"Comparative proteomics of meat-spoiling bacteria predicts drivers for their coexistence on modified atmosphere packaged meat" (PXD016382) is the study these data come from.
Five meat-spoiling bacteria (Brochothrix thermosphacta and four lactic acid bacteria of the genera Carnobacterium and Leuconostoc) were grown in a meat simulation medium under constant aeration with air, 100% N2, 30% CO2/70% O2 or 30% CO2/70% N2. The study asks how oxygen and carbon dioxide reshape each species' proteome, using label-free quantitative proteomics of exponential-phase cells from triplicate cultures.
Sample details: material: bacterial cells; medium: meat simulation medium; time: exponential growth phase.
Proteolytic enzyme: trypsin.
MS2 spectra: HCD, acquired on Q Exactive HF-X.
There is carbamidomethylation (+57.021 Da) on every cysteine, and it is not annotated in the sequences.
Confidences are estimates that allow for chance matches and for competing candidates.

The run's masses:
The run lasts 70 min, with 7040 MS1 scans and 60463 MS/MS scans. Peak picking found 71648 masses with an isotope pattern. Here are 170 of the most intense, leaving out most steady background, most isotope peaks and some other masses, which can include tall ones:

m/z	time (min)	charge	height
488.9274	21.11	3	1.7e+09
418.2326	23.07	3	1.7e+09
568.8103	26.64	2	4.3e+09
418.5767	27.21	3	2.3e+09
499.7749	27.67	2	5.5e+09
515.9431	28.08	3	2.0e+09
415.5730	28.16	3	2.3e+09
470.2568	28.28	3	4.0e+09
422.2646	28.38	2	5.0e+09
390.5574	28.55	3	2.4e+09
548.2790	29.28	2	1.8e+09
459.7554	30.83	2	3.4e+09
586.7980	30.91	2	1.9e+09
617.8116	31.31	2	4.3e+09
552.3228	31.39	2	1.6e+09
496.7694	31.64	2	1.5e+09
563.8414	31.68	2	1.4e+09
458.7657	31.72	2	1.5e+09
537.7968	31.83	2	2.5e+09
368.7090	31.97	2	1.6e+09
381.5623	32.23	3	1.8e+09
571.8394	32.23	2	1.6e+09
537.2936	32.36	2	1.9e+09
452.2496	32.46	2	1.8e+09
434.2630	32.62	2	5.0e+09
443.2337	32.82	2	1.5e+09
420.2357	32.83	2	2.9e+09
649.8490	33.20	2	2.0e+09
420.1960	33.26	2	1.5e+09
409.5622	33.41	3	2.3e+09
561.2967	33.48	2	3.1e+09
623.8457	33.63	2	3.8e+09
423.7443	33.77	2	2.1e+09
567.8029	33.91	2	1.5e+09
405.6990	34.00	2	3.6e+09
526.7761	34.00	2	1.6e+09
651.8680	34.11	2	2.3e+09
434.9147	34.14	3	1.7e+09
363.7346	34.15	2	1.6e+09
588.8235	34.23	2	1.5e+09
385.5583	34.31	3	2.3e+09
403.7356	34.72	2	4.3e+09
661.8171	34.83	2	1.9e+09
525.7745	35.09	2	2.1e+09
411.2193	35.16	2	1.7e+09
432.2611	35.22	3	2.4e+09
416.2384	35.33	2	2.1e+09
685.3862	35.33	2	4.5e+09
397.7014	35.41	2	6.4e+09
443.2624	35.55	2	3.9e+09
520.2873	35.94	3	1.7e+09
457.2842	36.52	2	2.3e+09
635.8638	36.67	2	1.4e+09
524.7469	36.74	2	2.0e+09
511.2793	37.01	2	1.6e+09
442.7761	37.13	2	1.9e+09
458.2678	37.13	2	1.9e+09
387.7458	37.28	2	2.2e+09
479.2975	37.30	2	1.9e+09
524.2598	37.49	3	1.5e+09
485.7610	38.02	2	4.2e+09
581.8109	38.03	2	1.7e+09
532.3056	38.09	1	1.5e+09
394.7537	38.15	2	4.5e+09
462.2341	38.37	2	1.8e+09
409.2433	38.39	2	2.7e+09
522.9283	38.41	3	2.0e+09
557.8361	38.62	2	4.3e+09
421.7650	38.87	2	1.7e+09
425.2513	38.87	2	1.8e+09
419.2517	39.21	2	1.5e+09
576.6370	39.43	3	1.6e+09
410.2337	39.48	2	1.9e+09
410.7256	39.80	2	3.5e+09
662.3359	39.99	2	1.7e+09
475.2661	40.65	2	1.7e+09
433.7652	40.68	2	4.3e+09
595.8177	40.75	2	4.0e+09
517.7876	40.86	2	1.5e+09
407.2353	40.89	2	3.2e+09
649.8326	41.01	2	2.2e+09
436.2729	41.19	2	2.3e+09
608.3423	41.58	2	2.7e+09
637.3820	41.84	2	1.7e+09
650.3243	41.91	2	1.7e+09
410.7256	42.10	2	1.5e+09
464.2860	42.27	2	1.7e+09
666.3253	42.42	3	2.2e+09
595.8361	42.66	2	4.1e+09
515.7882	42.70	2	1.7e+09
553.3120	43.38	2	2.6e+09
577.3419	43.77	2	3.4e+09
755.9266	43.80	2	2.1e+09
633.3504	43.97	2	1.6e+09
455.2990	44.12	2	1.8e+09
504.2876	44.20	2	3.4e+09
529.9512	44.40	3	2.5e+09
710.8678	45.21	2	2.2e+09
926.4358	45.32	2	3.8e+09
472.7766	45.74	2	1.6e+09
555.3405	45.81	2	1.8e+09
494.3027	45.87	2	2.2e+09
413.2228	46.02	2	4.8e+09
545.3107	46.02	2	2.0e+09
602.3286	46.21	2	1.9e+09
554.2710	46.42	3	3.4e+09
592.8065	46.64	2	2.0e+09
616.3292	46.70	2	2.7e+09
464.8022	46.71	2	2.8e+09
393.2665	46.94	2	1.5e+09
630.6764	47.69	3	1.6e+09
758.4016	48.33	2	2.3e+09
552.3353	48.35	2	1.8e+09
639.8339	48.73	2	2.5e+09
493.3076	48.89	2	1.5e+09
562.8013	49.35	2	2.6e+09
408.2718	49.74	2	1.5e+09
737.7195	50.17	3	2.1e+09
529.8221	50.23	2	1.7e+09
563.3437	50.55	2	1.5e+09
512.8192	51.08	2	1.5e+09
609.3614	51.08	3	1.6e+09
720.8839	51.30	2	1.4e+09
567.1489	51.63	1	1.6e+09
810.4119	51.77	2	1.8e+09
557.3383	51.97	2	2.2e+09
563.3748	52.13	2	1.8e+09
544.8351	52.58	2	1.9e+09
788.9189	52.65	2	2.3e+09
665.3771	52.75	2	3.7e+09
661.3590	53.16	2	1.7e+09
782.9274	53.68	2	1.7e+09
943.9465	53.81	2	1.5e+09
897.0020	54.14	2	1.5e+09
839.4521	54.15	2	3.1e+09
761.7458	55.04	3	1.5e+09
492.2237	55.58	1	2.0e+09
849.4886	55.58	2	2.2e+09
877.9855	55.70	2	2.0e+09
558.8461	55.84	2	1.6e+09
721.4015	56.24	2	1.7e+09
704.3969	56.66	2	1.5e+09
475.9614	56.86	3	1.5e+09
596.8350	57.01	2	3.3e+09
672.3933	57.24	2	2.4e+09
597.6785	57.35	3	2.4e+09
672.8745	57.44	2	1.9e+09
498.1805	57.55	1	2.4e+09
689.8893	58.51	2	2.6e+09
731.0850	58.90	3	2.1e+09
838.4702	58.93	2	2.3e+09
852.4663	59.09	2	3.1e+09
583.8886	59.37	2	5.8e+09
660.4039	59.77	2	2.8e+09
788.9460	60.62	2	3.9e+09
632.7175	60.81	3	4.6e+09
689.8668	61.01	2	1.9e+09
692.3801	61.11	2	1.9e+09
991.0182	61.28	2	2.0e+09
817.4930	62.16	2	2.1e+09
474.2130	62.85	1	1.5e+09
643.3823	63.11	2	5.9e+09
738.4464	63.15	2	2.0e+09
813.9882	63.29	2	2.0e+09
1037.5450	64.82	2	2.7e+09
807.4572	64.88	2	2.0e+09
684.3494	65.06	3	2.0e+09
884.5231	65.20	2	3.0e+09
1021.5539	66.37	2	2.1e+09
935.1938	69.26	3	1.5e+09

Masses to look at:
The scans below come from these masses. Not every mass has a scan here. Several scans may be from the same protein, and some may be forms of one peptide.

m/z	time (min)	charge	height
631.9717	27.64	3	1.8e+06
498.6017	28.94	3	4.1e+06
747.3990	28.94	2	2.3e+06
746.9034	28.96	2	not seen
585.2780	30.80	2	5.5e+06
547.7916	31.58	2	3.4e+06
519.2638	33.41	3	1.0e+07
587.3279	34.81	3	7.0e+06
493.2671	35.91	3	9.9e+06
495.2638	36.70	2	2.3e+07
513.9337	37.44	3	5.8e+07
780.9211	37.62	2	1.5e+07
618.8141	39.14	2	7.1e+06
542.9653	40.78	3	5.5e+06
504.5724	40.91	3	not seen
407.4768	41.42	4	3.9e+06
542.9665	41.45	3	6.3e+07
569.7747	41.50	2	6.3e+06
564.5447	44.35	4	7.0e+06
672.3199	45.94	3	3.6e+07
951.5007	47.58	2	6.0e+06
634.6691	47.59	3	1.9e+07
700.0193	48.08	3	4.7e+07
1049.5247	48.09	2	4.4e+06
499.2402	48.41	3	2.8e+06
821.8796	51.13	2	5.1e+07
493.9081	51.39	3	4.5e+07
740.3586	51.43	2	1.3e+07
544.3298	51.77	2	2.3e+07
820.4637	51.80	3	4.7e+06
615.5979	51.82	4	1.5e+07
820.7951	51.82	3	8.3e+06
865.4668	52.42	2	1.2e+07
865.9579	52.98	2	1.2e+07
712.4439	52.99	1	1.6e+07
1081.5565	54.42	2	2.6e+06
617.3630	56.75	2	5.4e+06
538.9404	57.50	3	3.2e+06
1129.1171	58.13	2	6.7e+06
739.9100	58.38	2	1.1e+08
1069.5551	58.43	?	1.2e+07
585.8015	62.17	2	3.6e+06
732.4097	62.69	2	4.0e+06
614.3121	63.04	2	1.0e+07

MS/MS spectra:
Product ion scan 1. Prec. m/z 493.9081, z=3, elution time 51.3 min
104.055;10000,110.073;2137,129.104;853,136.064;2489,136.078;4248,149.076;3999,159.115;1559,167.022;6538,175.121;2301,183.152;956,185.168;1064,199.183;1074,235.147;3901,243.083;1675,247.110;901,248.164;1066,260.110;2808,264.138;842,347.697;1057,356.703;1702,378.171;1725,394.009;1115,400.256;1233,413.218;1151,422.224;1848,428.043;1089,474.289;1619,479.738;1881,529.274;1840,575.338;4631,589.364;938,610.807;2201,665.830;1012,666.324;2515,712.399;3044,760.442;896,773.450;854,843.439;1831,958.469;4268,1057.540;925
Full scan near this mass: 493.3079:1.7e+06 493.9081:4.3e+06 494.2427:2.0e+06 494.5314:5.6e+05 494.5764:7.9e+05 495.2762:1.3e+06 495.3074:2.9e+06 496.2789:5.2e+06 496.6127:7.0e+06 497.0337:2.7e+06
Possible peptides:
1. MQYVDMHTWLR [99%]
Ion assignments: 104.055: imm(M); 110.073: imm(H); 136.078: imm(Y); 175.121: y(1); 243.083: b(2)-NH3; 260.110: b(2); 347.697: y(5)-H2O^2; 356.703: y(5)^2; 378.171: internal YVD; 413.218: y(6)-H2O^2; 422.224: y(6)^2; 474.289: y(3); 479.738: y(7)^2; 529.274: y(8)^2; 575.338: y(4); 610.807: y(9)^2; 665.830: y(10)-H2O^2; 666.324: y(10)-NH3^2; 712.399: y(5); 843.439: y(6); 958.469: y(7); 1057.540: y(8)

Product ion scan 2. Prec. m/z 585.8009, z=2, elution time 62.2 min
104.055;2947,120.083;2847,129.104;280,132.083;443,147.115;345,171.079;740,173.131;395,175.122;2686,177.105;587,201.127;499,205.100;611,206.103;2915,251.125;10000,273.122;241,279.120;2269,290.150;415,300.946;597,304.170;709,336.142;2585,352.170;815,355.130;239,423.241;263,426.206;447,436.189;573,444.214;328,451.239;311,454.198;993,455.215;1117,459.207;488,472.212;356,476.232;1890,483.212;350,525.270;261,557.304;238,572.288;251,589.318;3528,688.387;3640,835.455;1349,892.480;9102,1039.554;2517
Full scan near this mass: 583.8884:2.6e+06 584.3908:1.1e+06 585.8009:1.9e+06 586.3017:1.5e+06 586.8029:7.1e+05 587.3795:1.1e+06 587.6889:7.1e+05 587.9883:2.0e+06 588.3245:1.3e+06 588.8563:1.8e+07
Possible peptides:
1. MFGFVIWDR [99%]
Ion assignments: 104.055: imm(M); 120.083: imm(F); 175.122: y(1); 177.105: internal FG-CO; 205.100: internal FG; 251.125: a(2); 273.122: y(2)-NH3; 279.120: b(2); 290.150: y(2); 304.170: internal GFV; 336.142: b(3); 352.170: internal FGF; 451.239: internal FGFV; 455.215: a(4); 459.207: y(3)-NH3; 476.232: y(3); 483.212: b(4); 572.288: y(4)-NH3; 589.318: y(4); 688.387: y(5); 835.455: y(6); 892.480: y(7); 1039.554: y(8)

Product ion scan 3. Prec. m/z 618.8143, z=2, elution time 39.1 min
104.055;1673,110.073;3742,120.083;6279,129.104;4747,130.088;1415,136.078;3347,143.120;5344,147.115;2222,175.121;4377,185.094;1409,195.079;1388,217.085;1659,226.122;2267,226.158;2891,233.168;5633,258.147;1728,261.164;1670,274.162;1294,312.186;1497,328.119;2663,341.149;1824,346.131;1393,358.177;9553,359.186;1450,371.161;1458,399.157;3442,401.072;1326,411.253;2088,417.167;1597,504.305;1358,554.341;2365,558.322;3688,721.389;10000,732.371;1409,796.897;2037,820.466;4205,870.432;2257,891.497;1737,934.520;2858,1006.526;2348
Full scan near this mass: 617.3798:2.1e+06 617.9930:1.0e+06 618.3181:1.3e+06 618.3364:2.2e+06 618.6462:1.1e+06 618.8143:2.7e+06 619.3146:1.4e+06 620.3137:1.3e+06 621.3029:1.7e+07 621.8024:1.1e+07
Possible peptides:
1. ETDAVYFVHR [99%]
Ion assignments: 110.073: imm(H); 120.083: imm(F); 136.078: imm(Y); 175.121: y(1); 312.186: y(2); 328.119: b(3)-H2O; 346.131: b(3); 399.157: b(4)-H2O; 411.253: y(3); 417.167: b(4); 558.322: y(4); 721.389: y(5); 820.466: y(6); 891.497: y(7); 1006.526: y(8)

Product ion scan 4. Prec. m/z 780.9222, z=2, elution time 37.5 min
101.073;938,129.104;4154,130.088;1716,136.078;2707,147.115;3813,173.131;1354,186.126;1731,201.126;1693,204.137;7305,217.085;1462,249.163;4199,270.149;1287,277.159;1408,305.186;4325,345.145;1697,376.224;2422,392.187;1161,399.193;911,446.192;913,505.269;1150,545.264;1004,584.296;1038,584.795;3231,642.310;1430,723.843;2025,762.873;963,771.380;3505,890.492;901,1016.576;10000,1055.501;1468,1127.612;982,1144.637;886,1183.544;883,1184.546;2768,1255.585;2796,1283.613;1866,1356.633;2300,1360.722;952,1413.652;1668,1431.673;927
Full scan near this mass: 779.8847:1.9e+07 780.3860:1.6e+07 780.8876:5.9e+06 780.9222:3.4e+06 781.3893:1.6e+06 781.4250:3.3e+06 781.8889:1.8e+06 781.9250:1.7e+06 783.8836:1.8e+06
Possible peptides:
1. VTSEQPLNETTTIK [90%]
Ion assignments: 101.073: imm(Q); 129.104: y(1)-H2O; 130.088: y(1)-NH3; 147.115: y(1); 173.131: a(2); 201.126: b(2); 270.149: b(3)-H2O; 345.145: internal SEQ; 399.193: b(4)-H2O; 446.192: internal TSEQ; 545.264: b(5); 1016.576: y(9); 1127.612: y(10)-NH3; 1144.637: y(10); 1360.722: y(12)
Likely interfering peptide: LYDYDRVEEATGK (2+), giving 204.137: y(2); 277.159: b(2); 305.186: y(3); 376.224: y(4); 392.187: b(3); 505.269: y(5); 1183.544: b(9)

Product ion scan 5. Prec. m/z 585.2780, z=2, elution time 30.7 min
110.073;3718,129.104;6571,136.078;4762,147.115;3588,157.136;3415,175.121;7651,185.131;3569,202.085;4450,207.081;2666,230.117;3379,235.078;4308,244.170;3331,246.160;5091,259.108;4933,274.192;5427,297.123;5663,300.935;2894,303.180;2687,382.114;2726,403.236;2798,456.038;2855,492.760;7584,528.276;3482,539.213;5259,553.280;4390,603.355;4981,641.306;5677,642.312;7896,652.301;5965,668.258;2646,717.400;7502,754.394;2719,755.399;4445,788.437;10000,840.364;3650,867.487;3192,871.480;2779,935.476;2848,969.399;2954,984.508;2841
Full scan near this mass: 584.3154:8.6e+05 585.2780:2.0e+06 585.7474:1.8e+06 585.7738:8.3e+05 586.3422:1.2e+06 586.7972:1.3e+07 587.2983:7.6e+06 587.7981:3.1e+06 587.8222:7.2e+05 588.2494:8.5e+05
Possible peptides:
1. M(ox)SM(ox)ANSLEVR [99%]
Ion assignments: 175.121: y(1); 207.081: a(2); 235.078: b(2); 274.192: y(2); 382.114: b(3); 403.236: y(3); 553.280: parent-CH4SO^2; 603.355: y(5); 717.400: y(6); 788.437: y(7); 871.480: y(8)-CH4SO; 935.476: y(8)

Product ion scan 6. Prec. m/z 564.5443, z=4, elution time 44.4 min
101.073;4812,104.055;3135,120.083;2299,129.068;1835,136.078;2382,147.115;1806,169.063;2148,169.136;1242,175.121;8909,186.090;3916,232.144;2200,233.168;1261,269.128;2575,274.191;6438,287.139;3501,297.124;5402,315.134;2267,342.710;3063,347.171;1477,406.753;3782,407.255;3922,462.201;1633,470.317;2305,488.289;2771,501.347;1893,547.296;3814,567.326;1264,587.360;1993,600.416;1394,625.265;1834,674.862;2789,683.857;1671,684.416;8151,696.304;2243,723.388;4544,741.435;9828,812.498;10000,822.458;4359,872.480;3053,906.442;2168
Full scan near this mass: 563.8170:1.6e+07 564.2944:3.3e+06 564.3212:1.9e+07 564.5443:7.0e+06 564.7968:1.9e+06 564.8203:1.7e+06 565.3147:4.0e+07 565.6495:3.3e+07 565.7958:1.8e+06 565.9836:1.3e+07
Possible peptides:
1. RLSIVDVENGHQPLAYDDGR with an M+1 precursor [99%]
Ion assignments: 101.073: imm(Q); 136.078: imm(Y); 175.121: y(1); 232.144: y(2); 342.710: b(6)^2; 347.171: y(3); 462.201: y(4); 470.317: b(4); 625.265: y(5); 674.862: b(12)^2; 684.416: b(6); 696.304: y(6); 723.388: b(13)^2; 906.442: y(8)

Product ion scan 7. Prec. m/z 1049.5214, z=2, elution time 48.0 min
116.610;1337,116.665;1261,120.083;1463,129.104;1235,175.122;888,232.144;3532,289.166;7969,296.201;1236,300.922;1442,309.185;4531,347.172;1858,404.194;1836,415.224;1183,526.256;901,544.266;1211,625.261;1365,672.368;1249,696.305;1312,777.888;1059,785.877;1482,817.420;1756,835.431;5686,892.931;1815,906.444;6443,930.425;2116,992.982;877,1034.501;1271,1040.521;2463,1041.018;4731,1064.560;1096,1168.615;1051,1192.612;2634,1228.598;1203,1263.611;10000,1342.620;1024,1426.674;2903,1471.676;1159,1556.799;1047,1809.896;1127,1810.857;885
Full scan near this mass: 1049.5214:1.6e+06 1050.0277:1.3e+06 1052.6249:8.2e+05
Possible peptides:
1. LSIVDVENGHQPLAYDDGR [90%]
Ion assignments: 175.122: y(1); 232.144: y(2); 296.201: b(3)-H2O; 347.172: y(3); 415.224: internal SIVD; 625.261: y(5); 696.305: y(6); 785.877: y(14)^2; 892.931: y(16)^2; 906.444: y(8); 992.982: y(18)^2; 1034.501: y(9); 1040.521: parent-H2O^2; 1041.018: parent-NH3^2; 1064.560: b(10); 1192.612: b(11); 1228.598: y(11); 1342.620: y(12); 1471.676: y(13)

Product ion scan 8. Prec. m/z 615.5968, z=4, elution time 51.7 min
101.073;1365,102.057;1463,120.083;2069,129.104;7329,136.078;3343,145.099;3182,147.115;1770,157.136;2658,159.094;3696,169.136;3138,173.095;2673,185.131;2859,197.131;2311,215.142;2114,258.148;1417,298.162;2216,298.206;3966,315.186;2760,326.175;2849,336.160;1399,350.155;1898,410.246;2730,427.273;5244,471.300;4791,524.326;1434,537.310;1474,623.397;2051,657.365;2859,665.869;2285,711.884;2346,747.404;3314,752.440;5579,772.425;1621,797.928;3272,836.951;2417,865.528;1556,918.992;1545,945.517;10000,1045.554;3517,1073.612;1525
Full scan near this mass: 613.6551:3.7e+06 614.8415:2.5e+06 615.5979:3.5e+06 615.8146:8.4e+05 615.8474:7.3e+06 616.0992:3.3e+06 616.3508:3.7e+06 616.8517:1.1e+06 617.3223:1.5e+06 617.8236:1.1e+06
Possible peptides:
1. KIGQPVEITAYWKPTFEPVQK [99%]
Ion assignments: 101.073: imm(Q); 102.057: imm(E); 120.083: imm(F); 129.104: y(1)-H2O; 136.078: imm(Y); 145.099: internal TA-CO; 147.115: y(1); 159.094: imm(W); 169.136: internal PV-CO; 173.095: internal TA; 197.131: internal PV; 215.142: internal IT; 258.148: y(2)-NH3; 315.186: internal WK; 326.175: internal PVE; 336.160: internal TAY; 350.155: internal YW; 410.246: b(4)-NH3; 427.273: b(4); 471.300: y(4); 524.326: b(5); 537.310: y(9)^2; 623.397: b(6); 711.884: y(11)^2; 752.440: b(7); 797.928: y(13)^2; 865.528: b(8); 918.992: y(15)^2; 945.517: y(8); 1073.612: y(9)

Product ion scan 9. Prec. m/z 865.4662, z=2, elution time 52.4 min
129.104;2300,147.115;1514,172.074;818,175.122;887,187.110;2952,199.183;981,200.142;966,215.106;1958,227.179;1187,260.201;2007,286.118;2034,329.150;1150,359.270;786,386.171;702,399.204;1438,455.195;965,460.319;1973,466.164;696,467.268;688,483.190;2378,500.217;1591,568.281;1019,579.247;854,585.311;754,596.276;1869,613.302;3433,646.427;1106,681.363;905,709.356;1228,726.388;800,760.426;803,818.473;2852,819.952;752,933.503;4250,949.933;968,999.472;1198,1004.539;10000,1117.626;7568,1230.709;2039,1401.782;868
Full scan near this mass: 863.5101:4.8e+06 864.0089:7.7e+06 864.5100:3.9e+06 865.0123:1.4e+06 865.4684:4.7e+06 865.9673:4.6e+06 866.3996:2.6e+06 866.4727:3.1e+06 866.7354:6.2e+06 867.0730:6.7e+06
Possible peptides:
1. DVNGNLLADGDSVTVIK [99%]
Ion assignments: 129.104: y(1)-H2O; 147.115: y(1); 172.074: internal NG; 187.110: a(2); 199.183: internal LL-CO; 215.106: b(2); 227.179: internal LL; 260.201: y(2); 286.118: internal NGN; 329.150: b(3); 359.270: y(3); 386.171: b(4); 399.204: internal NGNL; 460.319: y(4); 483.190: b(5)-NH3; 500.217: b(5); 585.311: a(6); 596.276: b(6)-NH3; 613.302: b(6); 646.427: y(6); 709.356: b(7)-NH3; 726.388: b(7); 818.473: y(8); 933.503: y(9); 1004.539: y(10); 1117.626: y(11); 1230.709: y(12); 1401.782: y(14)

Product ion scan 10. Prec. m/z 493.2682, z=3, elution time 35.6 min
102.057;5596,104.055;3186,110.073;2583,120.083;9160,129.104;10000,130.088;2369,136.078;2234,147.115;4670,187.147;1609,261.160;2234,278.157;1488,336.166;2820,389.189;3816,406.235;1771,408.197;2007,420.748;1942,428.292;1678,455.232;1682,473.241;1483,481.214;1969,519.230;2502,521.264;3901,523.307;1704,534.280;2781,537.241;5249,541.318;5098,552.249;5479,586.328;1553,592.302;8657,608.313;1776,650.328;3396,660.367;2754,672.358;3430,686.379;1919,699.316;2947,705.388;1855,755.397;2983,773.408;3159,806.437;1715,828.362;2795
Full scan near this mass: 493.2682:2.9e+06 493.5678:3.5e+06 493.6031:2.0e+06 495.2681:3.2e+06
Possible peptides:
1. RIPSSMTIAN(deam)GTTK [99%]
Ion assignments: 104.055: imm(M); 129.104: y(1)-H2O; 130.088: y(1)-NH3; 147.115: y(1); 406.235: y(4); 521.264: y(5); 523.307: b(5)-H2O; 541.318: b(5); 592.302: y(6); 672.358: b(6); 705.388: y(7); 755.397: b(7)-H2O; 773.408: b(7); 806.437: y(8)

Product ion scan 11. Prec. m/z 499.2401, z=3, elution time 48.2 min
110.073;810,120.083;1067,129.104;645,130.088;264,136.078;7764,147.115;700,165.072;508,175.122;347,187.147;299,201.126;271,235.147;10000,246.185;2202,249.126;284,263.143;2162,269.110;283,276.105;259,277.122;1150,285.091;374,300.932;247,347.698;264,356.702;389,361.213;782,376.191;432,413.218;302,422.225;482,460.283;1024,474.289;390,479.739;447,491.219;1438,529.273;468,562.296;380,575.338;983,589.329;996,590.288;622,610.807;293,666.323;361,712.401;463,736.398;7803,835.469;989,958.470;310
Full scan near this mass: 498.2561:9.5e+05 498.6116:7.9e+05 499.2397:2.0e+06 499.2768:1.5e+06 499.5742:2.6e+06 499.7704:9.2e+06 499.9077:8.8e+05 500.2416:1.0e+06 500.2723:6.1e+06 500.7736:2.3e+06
Against scan 1, the neutral mass is about 16.00 Da heavier. The peaks in common include that scan's y(4), y(5), y(5)^2, y(6)^2, y(7), y(7)^2, y(8)^2 and y(9)^2. Shifted by that mass: scan 1's b(2) to 276.105.
Possible peptides:
1. M(ox)QYVDMHTWLR [99%]
Ion assignments: 110.073: imm(H); 136.078: imm(Y); 175.122: y(1); 276.105: b(2); 347.698: y(5)-H2O^2; 356.702: y(5)^2; 413.218: y(6)-H2O^2; 422.225: y(6)^2; 474.289: y(3); 479.739: y(7)^2; 529.273: y(8)^2; 575.338: y(4); 610.807: y(9)^2; 666.323: y(10)-NH3^2; 712.401: y(5); 958.470: y(7)
Likely interfering peptide: YVFEVDVK (2+), giving 147.115: y(1); 246.185: y(2); 263.143: b(2); 361.213: y(3); 460.283: y(4); 589.329: y(5); 736.398: y(6); 835.469: y(7)

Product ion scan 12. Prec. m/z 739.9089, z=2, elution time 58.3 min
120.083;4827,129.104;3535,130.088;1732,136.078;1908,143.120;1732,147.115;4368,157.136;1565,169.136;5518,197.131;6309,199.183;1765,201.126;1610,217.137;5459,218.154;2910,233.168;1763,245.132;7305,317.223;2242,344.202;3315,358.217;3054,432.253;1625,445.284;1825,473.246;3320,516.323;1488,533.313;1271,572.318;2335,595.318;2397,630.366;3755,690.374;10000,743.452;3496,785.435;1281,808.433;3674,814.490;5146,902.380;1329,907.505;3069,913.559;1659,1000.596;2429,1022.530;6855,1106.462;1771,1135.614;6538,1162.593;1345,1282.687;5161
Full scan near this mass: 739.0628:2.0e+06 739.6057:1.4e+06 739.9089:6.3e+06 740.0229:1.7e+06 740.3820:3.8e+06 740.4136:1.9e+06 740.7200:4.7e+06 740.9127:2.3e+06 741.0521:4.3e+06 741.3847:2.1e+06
Possible peptides:
1. VPFLDVNVYDVAK [99%]
Ion assignments: 120.083: imm(F); 129.104: y(1)-H2O; 130.088: y(1)-NH3; 136.078: imm(Y); 147.115: y(1); 169.136: a(2); 197.131: b(2); 201.126: y(2)-NH3; 217.137: internal PF-CO; 218.154: y(2); 245.132: internal PF; 317.223: y(3); 344.202: b(3); 358.217: internal PFL; 432.253: y(4); 473.246: internal PFLD; 572.318: b(5); 595.318: y(5); 690.374: y(12)^2; 785.435: b(7); 808.433: y(7); 907.505: y(8); 1022.530: y(9); 1135.614: y(10); 1162.593: b(10); 1282.687: y(11)
Likely interfering peptide: SGETEDSTIADISVALNAGQIK (3+), giving 445.284: y(4); 516.323: y(5); 630.366: y(6); 743.452: y(7); 814.490: y(8); 913.559: y(9); 1000.596: y(10); 1106.462: b(11)

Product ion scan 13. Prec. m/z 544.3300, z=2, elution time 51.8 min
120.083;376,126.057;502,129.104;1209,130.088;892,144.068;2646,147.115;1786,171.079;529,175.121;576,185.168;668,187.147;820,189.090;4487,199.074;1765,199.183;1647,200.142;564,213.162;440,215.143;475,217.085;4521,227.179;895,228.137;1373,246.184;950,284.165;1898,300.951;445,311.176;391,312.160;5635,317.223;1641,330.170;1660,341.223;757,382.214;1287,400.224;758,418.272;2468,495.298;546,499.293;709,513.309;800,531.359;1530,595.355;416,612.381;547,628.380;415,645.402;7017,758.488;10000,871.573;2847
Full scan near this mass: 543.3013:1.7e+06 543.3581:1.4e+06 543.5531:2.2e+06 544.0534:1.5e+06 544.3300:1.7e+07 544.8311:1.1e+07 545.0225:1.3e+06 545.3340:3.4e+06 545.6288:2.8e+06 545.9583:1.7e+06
Possible peptides:
1. DTILNITAVK [99%]
Ion assignments: 129.104: y(1)-H2O; 130.088: y(1)-NH3; 147.115: y(1); 187.147: internal TI-CO; 189.090: a(2); 199.074: b(2)-H2O; 199.183: internal IL-CO; 200.142: internal LN-CO; 215.143: internal TI; 217.085: b(2); 227.179: internal IL; 228.137: internal LN; 246.184: y(2); 312.160: b(3)-H2O; 317.223: y(3); 330.170: b(3); 341.223: internal ILN; 400.224: internal NITA; 418.272: y(4); 531.359: y(5); 628.380: y(6)-NH3; 645.402: y(6); 758.488: y(7); 871.573: y(8)

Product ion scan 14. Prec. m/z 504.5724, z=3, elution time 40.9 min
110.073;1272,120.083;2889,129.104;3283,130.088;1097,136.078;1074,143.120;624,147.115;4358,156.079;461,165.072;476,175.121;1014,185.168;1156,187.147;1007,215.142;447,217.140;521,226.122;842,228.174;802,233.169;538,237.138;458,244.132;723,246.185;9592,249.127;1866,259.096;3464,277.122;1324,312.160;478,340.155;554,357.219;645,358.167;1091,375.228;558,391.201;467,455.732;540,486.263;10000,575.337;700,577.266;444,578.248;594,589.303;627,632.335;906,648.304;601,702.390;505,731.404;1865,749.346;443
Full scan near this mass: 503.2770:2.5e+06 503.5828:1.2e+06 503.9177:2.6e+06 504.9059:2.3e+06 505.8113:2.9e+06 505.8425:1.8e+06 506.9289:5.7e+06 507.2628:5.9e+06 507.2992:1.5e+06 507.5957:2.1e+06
Possible peptides:
1. M(ox)QYVDM(ox)HTWLR [60%]
Ion assignments: 110.073: imm(H); 136.078: imm(Y); 175.121: y(1); 575.337: y(4)

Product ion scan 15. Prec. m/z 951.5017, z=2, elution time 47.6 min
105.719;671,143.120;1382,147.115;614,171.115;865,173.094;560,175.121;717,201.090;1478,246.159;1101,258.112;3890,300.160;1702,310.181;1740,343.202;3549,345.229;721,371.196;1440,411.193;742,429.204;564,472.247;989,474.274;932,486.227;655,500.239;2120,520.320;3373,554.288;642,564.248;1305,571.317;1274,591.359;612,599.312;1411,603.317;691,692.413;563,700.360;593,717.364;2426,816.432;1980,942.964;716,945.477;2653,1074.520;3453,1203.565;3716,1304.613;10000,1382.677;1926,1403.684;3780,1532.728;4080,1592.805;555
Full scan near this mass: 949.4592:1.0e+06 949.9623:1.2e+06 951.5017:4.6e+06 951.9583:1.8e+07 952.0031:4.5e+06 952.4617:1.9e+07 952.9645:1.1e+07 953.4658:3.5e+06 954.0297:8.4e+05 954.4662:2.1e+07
Possible peptides:
1. YREDAPYTTITAPLYK [90%]
Ion assignments: 147.115: y(1); 310.181: y(2); 520.320: y(4); 564.248: b(4); 591.359: y(5); 692.413: y(6); 1382.677: b(12); 1592.805: b(14)
Likely interfering peptide: AEGIEVTEEEVNEEVAR (2+), giving 175.121: y(1); 201.090: b(2); 246.159: y(2); 258.112: b(3); 345.229: y(3); 371.196: b(4); 474.274: y(4); 500.239: b(5); 599.312: b(6); 603.317: y(5); 700.360: b(7); 717.364: y(6); 816.432: y(7); 945.477: y(8); 1074.520: y(9); 1203.565: y(10); 1304.613: y(11); 1403.684: y(12); 1532.728: y(13)

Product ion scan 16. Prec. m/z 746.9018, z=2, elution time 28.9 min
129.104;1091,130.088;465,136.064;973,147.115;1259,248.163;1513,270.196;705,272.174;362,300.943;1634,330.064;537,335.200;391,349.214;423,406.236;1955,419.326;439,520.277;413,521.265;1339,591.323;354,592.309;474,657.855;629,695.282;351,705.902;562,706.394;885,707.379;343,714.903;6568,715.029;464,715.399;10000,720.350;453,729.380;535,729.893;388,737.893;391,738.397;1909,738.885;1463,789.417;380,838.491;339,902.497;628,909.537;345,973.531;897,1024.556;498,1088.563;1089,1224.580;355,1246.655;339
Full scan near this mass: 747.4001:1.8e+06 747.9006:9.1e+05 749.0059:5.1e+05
Possible peptides:
1. RIPSSM(ox)TIANGTTK [90%]
Ion assignments: 129.104: y(1)-H2O; 130.088: y(1)-NH3; 147.115: y(1); 248.163: y(2); 270.196: b(2); 349.214: y(3); 406.236: y(4); 520.277: y(5); 591.323: y(6); 714.903: parent-CH4SO^2; 715.399: parent-CH4SO^2 iso1; 737.893: parent-H2O^2; 738.397: parent-NH3^2; 838.491: b(8)-CH4SO; 902.497: b(8); 973.531: b(9)

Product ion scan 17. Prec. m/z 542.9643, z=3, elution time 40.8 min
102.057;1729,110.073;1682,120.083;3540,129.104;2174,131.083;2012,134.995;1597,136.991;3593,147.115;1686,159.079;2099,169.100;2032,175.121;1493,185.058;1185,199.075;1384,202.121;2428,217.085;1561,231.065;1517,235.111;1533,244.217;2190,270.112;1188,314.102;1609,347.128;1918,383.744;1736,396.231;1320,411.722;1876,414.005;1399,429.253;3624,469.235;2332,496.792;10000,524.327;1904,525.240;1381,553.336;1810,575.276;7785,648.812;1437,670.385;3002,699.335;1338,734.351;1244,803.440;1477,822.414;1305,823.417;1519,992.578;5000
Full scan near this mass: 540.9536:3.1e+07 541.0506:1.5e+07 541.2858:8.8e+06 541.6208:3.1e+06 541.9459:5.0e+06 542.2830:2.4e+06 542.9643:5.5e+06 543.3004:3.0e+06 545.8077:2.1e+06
Possible peptides:
1. ASESFIPEHVLNRK [90%]
Ion assignments: 102.057: imm(E); 110.073: imm(H); 120.083: imm(F); 129.104: y(1)-H2O; 131.083: a(2); 147.115: y(1); 159.079: b(2); 270.112: b(3)-H2O; 383.744: y(6)^2; 496.792: y(8)^2; 553.336: y(9)^2; 670.385: y(11)^2; 992.578: y(8)

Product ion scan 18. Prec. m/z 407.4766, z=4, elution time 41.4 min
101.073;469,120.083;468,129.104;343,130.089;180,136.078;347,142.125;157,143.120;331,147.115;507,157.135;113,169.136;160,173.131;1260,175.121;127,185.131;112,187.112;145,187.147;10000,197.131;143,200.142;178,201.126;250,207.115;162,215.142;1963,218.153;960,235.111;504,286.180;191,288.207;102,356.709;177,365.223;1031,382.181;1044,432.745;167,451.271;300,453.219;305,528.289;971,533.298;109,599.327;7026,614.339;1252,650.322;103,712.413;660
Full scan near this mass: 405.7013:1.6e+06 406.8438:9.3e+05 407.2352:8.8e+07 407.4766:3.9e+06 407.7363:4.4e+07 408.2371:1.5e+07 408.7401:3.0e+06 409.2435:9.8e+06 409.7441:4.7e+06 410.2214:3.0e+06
Possible peptides:
1. KASESFIPEHVLNR [90%]
Ion assignments: 120.083: imm(F); 175.121: y(1); 200.142: b(2); 432.745: y(7)^2; 650.322: b(6)

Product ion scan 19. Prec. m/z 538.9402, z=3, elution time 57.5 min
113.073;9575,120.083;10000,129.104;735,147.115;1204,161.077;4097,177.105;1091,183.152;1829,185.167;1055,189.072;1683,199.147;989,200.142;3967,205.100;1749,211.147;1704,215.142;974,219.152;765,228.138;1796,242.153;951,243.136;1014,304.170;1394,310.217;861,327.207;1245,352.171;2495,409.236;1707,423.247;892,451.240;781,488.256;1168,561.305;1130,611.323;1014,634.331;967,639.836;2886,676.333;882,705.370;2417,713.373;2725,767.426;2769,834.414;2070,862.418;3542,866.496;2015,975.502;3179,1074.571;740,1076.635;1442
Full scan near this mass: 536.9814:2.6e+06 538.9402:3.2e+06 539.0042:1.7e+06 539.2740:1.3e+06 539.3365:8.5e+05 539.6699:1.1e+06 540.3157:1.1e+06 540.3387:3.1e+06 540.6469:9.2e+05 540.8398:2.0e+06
Possible peptides:
1. GMFGFVIWDREEK with an M+1 precursor [99%]
Ion assignments: 120.083: imm(F); 129.104: y(1)-H2O; 147.115: y(1); 161.077: a(2); 177.105: internal FG-CO; 189.072: b(2); 205.100: internal FG; 304.170: internal GFV; 352.171: internal FGF; 451.240: internal FGFV; 488.256: y(7)^2; 561.305: y(4); 611.323: y(9)^2; 639.836: y(10)^2; 676.333: y(5); 713.373: y(11)^2; 862.418: y(6); 975.502: y(7); 1074.571: y(8)

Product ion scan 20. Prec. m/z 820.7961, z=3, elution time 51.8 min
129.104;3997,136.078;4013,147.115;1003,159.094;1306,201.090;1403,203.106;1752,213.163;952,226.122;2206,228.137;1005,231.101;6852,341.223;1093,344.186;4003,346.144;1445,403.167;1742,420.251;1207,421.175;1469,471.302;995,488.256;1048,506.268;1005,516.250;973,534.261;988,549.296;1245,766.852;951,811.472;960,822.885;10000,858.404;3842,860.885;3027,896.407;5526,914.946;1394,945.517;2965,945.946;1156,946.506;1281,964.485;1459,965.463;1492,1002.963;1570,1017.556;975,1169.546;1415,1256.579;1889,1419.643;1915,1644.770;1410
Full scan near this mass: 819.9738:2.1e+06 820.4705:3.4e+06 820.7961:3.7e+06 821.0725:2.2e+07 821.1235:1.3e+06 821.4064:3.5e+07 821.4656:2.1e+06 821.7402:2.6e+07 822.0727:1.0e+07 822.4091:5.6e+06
Possible peptides:
1. KIGQPVEITAYWKPTFEPVQK with an M+1 precursor [25%]
Ion assignments: 136.078: imm(Y); 147.115: y(1); 159.094: imm(W); 945.517: y(8)

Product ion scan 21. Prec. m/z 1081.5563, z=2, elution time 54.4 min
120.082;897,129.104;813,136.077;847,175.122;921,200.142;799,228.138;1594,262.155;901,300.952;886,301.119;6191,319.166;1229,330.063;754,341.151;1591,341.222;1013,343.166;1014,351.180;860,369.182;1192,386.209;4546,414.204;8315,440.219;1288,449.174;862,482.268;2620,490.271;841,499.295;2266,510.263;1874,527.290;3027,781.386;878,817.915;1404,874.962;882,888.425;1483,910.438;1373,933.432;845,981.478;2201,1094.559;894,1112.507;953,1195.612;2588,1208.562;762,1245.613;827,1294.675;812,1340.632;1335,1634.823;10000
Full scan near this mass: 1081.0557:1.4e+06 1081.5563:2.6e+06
Possible peptides:
1. ADNLLPDQVTLAEQYEVSR with an M+1 precursor [99%]
Ion assignments: 136.077: imm(Y); 175.122: y(1); 200.142: internal NL-CO; 228.138: internal NL; 262.155: y(2); 301.119: b(3); 341.151: internal PDQ; 341.222: internal NLL; 343.166: internal DNL; 386.209: a(4); 414.204: b(4); 440.219: internal PDQV; 490.271: y(4); 499.295: a(5); 510.263: b(5)-NH3; 527.290: b(5); 781.386: y(6); 817.915: y(14)^2; 910.438: y(7); 981.478: y(8); 1094.559: y(9); 1195.612: y(10); 1294.675: y(11); 1634.823: y(14)

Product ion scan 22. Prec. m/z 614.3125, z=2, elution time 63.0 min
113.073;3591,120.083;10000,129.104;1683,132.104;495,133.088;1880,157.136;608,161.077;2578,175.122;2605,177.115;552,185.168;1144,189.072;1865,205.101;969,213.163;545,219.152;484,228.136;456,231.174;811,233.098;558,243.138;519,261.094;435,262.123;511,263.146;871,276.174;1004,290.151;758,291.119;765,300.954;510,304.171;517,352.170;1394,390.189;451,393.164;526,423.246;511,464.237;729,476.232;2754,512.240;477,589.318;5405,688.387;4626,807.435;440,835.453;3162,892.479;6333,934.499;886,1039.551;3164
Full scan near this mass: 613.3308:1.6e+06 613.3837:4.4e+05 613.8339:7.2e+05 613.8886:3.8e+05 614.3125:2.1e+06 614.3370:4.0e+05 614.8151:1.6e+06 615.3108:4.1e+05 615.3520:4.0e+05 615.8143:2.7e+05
Compared with scan 2, this peptide measures about 57.02 Da heavier. Shared peaks include scan 2's y(1), y(2), y(3), y(4), y(5), y(6), y(7) and y(8). Moved by the same mass: that scan's b(3) to 393.164 (b(4) here).
Possible peptides:
1. GMFGFVIWDR [99%]
Ion assignments: 120.083: imm(F); 161.077: a(2); 175.122: y(1); 185.168: internal VI-CO; 189.072: b(2); 205.101: internal FG; 213.163: internal VI; 290.151: y(2); 304.171: internal GFV; 352.170: internal FGF; 393.164: b(4); 476.232: y(3); 589.318: y(4); 688.387: y(5); 835.453: y(6); 892.479: y(7); 1039.551: y(8)

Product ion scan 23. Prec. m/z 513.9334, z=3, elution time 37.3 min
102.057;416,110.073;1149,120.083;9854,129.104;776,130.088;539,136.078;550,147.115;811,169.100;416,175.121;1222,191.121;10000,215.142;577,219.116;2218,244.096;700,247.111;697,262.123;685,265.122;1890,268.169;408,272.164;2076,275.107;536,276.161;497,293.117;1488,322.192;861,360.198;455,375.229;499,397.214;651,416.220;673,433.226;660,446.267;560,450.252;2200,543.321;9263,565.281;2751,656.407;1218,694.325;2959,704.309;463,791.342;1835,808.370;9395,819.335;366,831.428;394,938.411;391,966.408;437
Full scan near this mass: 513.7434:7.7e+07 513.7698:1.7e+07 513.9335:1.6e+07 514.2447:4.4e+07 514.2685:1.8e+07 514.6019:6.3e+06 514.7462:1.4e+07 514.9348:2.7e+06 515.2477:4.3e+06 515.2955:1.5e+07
Possible peptides:
1. EIHSLEPGHYMVK [60%]
Ion assignments: 102.057: a(1); 110.073: imm(H); 130.088: y(1)-NH3; 136.078: imm(Y); 147.115: y(1); 215.142: a(2); 360.198: y(3)-NH3; 416.220: y(7)^2; 831.428: y(7)

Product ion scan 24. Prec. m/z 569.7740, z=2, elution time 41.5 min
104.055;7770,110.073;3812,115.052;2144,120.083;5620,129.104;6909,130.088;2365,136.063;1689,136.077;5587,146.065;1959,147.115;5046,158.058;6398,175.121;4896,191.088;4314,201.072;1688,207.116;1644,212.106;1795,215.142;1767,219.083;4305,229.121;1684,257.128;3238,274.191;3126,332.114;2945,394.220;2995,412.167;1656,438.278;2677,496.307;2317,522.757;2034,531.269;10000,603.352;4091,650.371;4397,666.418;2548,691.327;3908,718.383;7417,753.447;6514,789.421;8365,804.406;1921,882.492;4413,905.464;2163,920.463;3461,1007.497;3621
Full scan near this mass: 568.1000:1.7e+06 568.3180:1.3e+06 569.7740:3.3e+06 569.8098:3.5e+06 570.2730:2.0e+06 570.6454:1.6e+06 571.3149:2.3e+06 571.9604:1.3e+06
Compared with scan 5, this peptide measures about 31.01 Da lighter. Shared peaks include scan 5's y(1), y(2) and y(5).
Possible peptides:
1. MSMAN(deam)SLEVR [99%]
Ion assignments: 104.055: imm(M); 175.121: y(1); 191.088: a(2); 201.072: b(2)-H2O; 219.083: b(2); 274.191: y(2); 332.114: b(3)-H2O; 603.352: y(5); 718.383: y(6); 789.421: y(7); 920.463: y(8); 1007.497: y(9)

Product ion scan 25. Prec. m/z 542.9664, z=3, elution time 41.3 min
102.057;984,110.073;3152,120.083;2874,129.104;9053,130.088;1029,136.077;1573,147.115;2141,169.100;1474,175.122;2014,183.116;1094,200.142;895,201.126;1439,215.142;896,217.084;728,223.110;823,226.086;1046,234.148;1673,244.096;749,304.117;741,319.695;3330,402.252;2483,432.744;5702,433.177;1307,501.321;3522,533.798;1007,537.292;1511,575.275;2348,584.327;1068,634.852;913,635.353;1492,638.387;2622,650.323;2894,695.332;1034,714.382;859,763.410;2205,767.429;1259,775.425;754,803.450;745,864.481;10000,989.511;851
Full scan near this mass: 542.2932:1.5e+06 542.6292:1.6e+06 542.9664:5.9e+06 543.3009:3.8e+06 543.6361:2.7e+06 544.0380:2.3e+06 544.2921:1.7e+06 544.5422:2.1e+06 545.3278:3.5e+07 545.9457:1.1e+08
The same neutral mass as scan 18, at another charge and at about the same time. The peaks in common include that scan's b(2), b(6), y(1) and y(7)^2.
Possible peptides:
1. KASESFIPEHVLNR [99%]
Ion assignments: 102.057: imm(E); 110.073: imm(H); 120.083: imm(F); 175.122: y(1); 183.116: b(2)-NH3; 200.142: b(2); 217.084: internal SE; 304.117: internal SES; 319.695: y(5)^2; 402.252: y(3); 432.744: y(7)^2; 501.321: y(4); 537.292: parent-NH3^3; 638.387: y(5); 650.323: b(6); 714.382: y(12)^2; 763.410: b(7); 767.429: y(6); 864.481: y(7); 989.511: b(9)

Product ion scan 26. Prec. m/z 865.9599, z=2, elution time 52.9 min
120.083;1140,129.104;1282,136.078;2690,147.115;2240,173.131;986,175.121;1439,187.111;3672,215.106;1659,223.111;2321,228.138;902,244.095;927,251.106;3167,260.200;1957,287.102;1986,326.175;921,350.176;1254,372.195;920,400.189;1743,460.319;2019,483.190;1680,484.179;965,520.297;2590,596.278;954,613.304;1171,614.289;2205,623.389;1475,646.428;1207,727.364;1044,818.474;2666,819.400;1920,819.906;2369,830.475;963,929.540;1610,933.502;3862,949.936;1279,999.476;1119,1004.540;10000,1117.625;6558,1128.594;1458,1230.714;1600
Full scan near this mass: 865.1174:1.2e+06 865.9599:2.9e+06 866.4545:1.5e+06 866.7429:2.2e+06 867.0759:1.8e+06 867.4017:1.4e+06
Relative to scan 9, the neutral mass is about 0.99 Da heavier. Shared peaks include scan 9's y(2), y(4), y(6), y(8), y(9), y(10), y(11) and y(12). Moved by the same mass: scan 9's b(6) to 614.289.
Possible peptides:
1. DVN(deam)GNLLADGDSVTVIK [90%]
2. DVNGN(deam)LLADGDSVTVIK [5%]
Localization is not certain.
Ion assignments (first sequence): 129.104: y(1)-H2O; 147.115: y(1); 187.111: a(2); 215.106: b(2); 228.138: internal NL; 244.095: internal ADG; 260.200: y(2); 287.102: internal N(deam)GN; 400.189: internal N(deam)GNL; 460.319: y(4); 483.190: b(5)-H2O; 484.179: b(5)-NH3; 596.278: b(6)-H2O; 614.289: b(6); 646.428: y(6); 818.474: y(8); 933.502: y(9); 1004.540: y(10); 1117.625: y(11); 1230.714: y(12)

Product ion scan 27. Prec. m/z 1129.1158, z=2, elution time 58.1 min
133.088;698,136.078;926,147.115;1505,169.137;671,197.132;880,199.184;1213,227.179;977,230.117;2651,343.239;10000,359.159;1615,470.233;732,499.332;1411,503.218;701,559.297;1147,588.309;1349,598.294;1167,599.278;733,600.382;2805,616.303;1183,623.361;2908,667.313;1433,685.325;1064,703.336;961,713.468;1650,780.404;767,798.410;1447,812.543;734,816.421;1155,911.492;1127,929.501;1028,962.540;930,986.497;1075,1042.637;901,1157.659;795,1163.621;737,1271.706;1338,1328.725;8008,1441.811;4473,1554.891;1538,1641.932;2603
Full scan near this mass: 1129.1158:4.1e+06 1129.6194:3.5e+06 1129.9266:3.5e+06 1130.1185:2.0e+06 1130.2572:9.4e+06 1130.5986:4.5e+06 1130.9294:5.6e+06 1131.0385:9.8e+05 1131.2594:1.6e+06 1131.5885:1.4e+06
Possible peptides:
1. TQESGLSLLGNDTEVITGVPVK [99%]
Ion assignments: 147.115: y(1); 169.137: internal VP-CO; 197.132: internal VP; 199.184: internal LL-CO; 227.179: internal LL; 230.117: b(2); 343.239: y(3); 359.159: b(3); 499.332: y(5); 503.218: b(5); 588.309: a(6); 598.294: b(6)-H2O; 599.278: b(6)-NH3; 600.382: y(6); 616.303: b(6); 685.325: b(7)-H2O; 703.336: b(7); 713.468: y(7); 798.410: b(8)-H2O; 812.543: y(8); 816.421: b(8); 911.492: b(9)-H2O; 929.501: b(9); 1042.637: y(10); 1157.659: y(11); 1271.706: y(12); 1328.725: y(13); 1441.811: y(14); 1554.891: y(15); 1641.932: y(16)

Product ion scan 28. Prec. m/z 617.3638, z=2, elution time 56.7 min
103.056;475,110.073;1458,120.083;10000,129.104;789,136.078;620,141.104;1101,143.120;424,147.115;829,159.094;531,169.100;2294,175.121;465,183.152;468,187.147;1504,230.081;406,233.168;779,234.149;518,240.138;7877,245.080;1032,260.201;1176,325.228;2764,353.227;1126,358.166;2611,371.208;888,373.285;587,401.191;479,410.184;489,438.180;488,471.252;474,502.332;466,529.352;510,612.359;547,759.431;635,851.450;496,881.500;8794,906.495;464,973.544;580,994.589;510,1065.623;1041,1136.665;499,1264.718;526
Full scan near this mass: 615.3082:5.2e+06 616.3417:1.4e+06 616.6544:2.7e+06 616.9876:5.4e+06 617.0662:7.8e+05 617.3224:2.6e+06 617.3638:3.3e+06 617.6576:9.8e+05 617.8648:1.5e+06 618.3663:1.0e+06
Possible peptides:
1. PAAIPLYFVSR [99%]
Ion assignments: 120.083: imm(F); 136.078: imm(Y); 141.104: a(2); 169.100: b(2); 175.121: y(1); 240.138: b(3); 325.228: a(4); 353.227: b(4); 881.500: y(7); 994.589: y(8); 1065.623: y(9); 1136.665: y(10)

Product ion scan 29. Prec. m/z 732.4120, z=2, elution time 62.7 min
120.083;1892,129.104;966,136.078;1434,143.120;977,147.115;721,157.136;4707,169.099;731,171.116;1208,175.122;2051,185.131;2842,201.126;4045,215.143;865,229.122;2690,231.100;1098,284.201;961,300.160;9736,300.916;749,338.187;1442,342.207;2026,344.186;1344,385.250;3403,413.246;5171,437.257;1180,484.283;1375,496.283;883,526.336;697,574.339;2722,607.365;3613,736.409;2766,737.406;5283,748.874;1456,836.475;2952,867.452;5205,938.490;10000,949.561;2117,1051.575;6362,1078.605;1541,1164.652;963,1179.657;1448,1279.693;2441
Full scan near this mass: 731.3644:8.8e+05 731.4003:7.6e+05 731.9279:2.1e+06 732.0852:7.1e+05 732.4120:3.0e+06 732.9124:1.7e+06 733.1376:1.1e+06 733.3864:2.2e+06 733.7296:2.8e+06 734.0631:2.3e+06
Possible peptides:
1. AIDILAMEGLVYR [99%]
Ion assignments: 136.078: imm(Y); 157.136: a(2); 175.122: y(1); 185.131: b(2); 201.126: internal ID-CO; 229.122: internal ID; 300.160: b(3); 338.187: y(2); 342.207: internal IDI; 413.246: b(4); 437.257: y(3); 526.336: b(5); 607.365: y(5); 736.409: y(6); 867.452: y(7); 938.490: y(8); 1051.575: y(9); 1164.652: y(10); 1279.693: y(11)
Likely interfering peptide: GLLTELVYGTIQR (2+), giving 171.116: b(2); 284.201: b(3); 385.250: b(4); 574.339: y(5); 737.406: y(6); 836.475: y(7); 949.561: y(8); 1078.605: y(9); 1179.657: y(10)

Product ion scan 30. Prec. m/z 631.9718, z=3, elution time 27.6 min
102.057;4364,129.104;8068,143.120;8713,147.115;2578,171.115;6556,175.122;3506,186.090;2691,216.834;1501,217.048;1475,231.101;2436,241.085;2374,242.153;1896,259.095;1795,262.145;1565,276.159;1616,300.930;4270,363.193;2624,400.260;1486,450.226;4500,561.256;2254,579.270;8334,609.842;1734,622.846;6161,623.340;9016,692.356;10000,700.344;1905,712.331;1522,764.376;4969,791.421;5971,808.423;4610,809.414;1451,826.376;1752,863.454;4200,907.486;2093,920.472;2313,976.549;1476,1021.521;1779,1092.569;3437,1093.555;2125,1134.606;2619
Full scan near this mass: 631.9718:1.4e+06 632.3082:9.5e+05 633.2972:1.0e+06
Possible peptides:
1. EETNKQNEEVIESSEK with an M+1 precursor [99%]
Ion assignments: 102.057: a(1); 129.104: y(1)-H2O; 147.115: y(1); 231.101: a(2); 241.085: b(2)-H2O; 259.095: b(2); 276.159: y(2); 363.193: y(3); 450.226: y(4); 561.256: y(5)-H2O; 579.270: y(5); 692.356: y(6); 712.331: b(6)-H2O; 791.421: y(7); 826.376: b(7)-H2O; 920.472: y(8)

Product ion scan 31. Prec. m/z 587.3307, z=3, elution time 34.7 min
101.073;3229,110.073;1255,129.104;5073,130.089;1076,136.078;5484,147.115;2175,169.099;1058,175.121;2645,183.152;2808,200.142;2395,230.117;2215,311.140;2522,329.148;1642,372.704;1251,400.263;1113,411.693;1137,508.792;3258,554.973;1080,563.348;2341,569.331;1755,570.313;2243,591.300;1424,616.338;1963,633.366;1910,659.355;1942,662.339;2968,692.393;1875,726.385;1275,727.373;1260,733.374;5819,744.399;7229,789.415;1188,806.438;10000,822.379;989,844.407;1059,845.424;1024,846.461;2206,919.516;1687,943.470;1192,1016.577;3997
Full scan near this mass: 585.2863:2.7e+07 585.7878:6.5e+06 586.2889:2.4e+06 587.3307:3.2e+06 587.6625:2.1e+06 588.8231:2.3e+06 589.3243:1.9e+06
Compared with scan 4, the neutral mass is about 199.14 Da heavier. The peaks in common include scan 4's y(1) and y(9). Shifted by that mass: that scan's b(2) to 400.263 (b(4) here), b(5) to 744.399 (b(7) here).
Possible peptides:
1. AKVTSEQPLNETTTIK [99%]
Ion assignments: 101.073: imm(Q); 129.104: y(1)-H2O; 130.089: y(1)-NH3; 147.115: y(1); 200.142: b(2); 372.704: b(7)^2; 400.263: b(4); 508.792: y(9)^2; 563.348: y(5); 616.338: b(6); 692.393: y(6); 726.385: b(7)-H2O; 727.373: b(7)-NH3; 744.399: b(7); 789.415: y(7)-NH3; 806.438: y(7); 919.516: y(8); 1016.577: y(9)
Likely interfering peptide: EAQIAASTMPR (2+), giving 175.121: y(1); 329.148: b(3); 591.300: y(5); 662.339: y(6); 733.374: y(7); 846.461: y(8)

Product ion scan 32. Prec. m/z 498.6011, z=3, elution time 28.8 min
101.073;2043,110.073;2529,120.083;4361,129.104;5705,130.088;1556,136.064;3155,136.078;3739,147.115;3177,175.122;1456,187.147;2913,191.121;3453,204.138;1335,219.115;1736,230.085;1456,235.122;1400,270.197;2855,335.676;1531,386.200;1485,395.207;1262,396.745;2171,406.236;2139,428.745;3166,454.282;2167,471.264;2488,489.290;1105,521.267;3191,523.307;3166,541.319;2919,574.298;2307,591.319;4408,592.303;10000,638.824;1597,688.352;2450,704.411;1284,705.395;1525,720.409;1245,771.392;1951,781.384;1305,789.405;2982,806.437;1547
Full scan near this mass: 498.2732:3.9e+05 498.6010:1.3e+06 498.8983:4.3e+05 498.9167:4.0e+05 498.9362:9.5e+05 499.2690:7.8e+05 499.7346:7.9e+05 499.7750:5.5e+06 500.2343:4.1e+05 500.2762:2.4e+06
Compared with scan 16, this peptide measures about 0.99 Da heavier. The peaks in common include scan 16's b(2), y(1) and y(4). Moved by the same mass: that scan's y(5) to 521.267, y(6) to 592.303.
Possible peptides:
1. RIPSSM(ox)TIAN(deam)GTTK [90%]
Ion assignments: 129.104: y(1)-H2O; 130.088: y(1)-NH3; 147.115: y(1); 175.122: b(3)-H2O^2; 270.197: b(2); 335.676: b(6)-H2O^2; 386.200: b(7)-H2O^2; 395.207: b(7)^2; 406.236: y(4); 454.282: b(4); 521.267: y(5); 523.307: b(5)-H2O; 541.319: b(5); 574.298: y(6)-H2O; 592.303: y(6); 688.352: b(6); 705.395: y(7); 771.392: b(7)-H2O; 789.405: b(7); 806.437: y(8)

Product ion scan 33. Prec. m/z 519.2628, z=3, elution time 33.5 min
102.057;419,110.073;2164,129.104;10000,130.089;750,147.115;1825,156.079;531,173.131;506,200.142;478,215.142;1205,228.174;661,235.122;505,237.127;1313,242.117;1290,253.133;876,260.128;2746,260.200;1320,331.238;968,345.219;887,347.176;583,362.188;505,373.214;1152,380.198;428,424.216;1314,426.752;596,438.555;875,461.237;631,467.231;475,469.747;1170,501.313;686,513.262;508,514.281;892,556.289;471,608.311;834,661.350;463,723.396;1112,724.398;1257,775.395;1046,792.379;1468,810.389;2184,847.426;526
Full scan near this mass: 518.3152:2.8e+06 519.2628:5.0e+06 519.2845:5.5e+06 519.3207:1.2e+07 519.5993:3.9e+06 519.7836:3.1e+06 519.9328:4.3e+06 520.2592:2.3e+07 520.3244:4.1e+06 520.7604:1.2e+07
Possible peptides:
1. EIHSLEPGHYM(ox)VK [99%]
Ion assignments: 102.057: a(1); 110.073: imm(H); 129.104: y(1)-H2O; 130.089: y(1)-NH3; 147.115: y(1); 215.142: a(2); 228.174: y(2)-H2O; 347.176: y(5)^2; 362.188: b(3)-H2O; 380.198: b(3); 424.216: y(7)^2; 438.555: y(11)^3; 467.231: b(4); 513.262: parent-H2O^3; 556.289: y(4); 847.426: y(7)

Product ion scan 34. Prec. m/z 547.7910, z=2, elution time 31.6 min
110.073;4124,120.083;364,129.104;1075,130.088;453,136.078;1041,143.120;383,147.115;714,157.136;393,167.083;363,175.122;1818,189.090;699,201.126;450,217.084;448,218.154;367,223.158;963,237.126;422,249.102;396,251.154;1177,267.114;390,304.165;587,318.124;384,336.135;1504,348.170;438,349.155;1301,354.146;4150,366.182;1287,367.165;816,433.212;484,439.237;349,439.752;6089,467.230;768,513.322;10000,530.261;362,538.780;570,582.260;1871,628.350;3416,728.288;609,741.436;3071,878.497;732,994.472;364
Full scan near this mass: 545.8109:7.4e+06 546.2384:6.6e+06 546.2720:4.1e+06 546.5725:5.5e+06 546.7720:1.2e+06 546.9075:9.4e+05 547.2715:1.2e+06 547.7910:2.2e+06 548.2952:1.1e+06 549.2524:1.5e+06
Possible peptides:
1. SEHLDPIQR [99%]
Ion assignments: 110.073: imm(H); 175.122: y(1); 189.090: a(2); 217.084: b(2); 223.158: internal HL-CO; 249.102: internal EH-H2O; 251.154: internal HL; 267.114: internal EH; 336.135: b(3)-H2O; 354.146: b(3); 366.182: internal HLD; 439.237: a(4); 439.752: y(7)^2; 467.230: b(4); 513.322: y(4); 538.780: parent-H2O^2; 582.260: b(5); 628.350: y(5); 741.436: y(6); 878.497: y(7)

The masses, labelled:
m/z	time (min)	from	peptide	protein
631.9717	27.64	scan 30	EETNKQNEEVIESSEK with an M+1 precursor	CdaA regulatory protein CdaR (A0A1D2L2N7)
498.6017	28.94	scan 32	RIPSSM(ox)TIAN(deam)GTTK	asnB
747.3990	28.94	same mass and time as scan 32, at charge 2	RIPSSM(ox)TIAN(deam)GTTK	asnB
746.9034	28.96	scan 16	RIPSSM(ox)TIANGTTK	asnB
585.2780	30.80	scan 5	M(ox)SM(ox)ANSLEVR	asnB
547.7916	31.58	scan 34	SEHLDPIQR	asnB
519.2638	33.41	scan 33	EIHSLEPGHYM(ox)VK	asnB
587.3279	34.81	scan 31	AKVTSEQPLNETTTIK	CdaA regulatory protein CdaR (A0A1D2L2N7)
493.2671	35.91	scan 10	RIPSSMTIAN(deam)GTTK	asnB
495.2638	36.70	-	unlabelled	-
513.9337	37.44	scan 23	EIHSLEPGHYMVK (uncertain)	asnB, if the peptide is right
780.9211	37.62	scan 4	VTSEQPLNETTTIK	CdaA regulatory protein CdaR (A0A1D2L2N7)
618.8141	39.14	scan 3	ETDAVYFVHR	gmuR
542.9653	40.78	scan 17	ASESFIPEHVLNRK	asnB
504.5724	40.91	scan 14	M(ox)QYVDM(ox)HTWLR (uncertain)	asnB, if the peptide is right
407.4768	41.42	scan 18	KASESFIPEHVLNR	asnB
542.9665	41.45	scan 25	KASESFIPEHVLNR	asnB
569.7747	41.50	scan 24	MSMAN(deam)SLEVR	asnB
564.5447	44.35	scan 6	RLSIVDVENGHQPLAYDDGR with an M+1 precursor	asnB
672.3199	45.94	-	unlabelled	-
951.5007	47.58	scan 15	YREDAPYTTITAPLYK	asnB
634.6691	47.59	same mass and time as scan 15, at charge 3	YREDAPYTTITAPLYK	asnB
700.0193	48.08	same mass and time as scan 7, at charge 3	LSIVDVENGHQPLAYDDGR	asnB
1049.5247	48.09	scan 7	LSIVDVENGHQPLAYDDGR	asnB
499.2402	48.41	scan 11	M(ox)QYVDMHTWLR	asnB
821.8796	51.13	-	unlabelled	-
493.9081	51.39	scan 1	MQYVDMHTWLR	asnB
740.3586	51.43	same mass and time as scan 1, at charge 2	MQYVDMHTWLR	asnB
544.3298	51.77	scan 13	DTILNITAVK	CdaA regulatory protein CdaR (A0A1D2L2N7)
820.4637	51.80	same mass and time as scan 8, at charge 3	KIGQPVEITAYWKPTFEPVQK	asnB
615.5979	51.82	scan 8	KIGQPVEITAYWKPTFEPVQK	asnB
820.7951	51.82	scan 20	KIGQPVEITAYWKPTFEPVQK with an M+1 precursor (only a guess)	asnB, if the peptide is right
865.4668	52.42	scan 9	DVNGNLLADGDSVTVIK	phnA
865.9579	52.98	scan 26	DVN(deam)GNLLADGDSVTVIK (site uncertain)	phnA
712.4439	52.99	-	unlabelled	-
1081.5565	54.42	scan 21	ADNLLPDQVTLAEQYEVSR with an M+1 precursor	gmuR
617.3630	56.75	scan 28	PAAIPLYFVSR	asnB
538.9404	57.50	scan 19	GMFGFVIWDREEK with an M+1 precursor	asnB
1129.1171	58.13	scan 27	TQESGLSLLGNDTEVITGVPVK	CdaA regulatory protein CdaR (A0A1D2L2N7)
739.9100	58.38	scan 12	VPFLDVNVYDVAK	asnB
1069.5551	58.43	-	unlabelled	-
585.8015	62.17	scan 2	MFGFVIWDR	asnB
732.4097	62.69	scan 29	AIDILAMEGLVYR	gmuR
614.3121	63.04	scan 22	GMFGFVIWDR	asnB

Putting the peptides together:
- Scans 1, 2, 5, 6, 7, 8, 10, 11, 12, 15, 16, 17, 18, 19, 22, 24, 25, 28, 32, 33 and 34: 16 peptides of asparagine synthase (glutamine-hydrolyzing) (asnB, A0A1D2LRT6). These scans cover residues 52-71, 123-135, 199-232, 340-350, 442-457, 459-478, 488-524 and 529-543 of its 633 residues. Scans 14, 20 and 23 may belong here too.
- Scans 3, 21 and 29: 3 peptides of GntR family transcriptional regulator (gmuR, A0A1D2KFS1). These scans cover residues 22-40, 46-58 and 118-127 of its 240 residues.
- Scans 4, 13, 27, 30 and 31: 5 peptides of CdaA regulatory protein CdaR (CNY62_03630, A0A1D2L2N7). These scans cover residues 35-56, 175-200 and 325-340 of its 377 residues.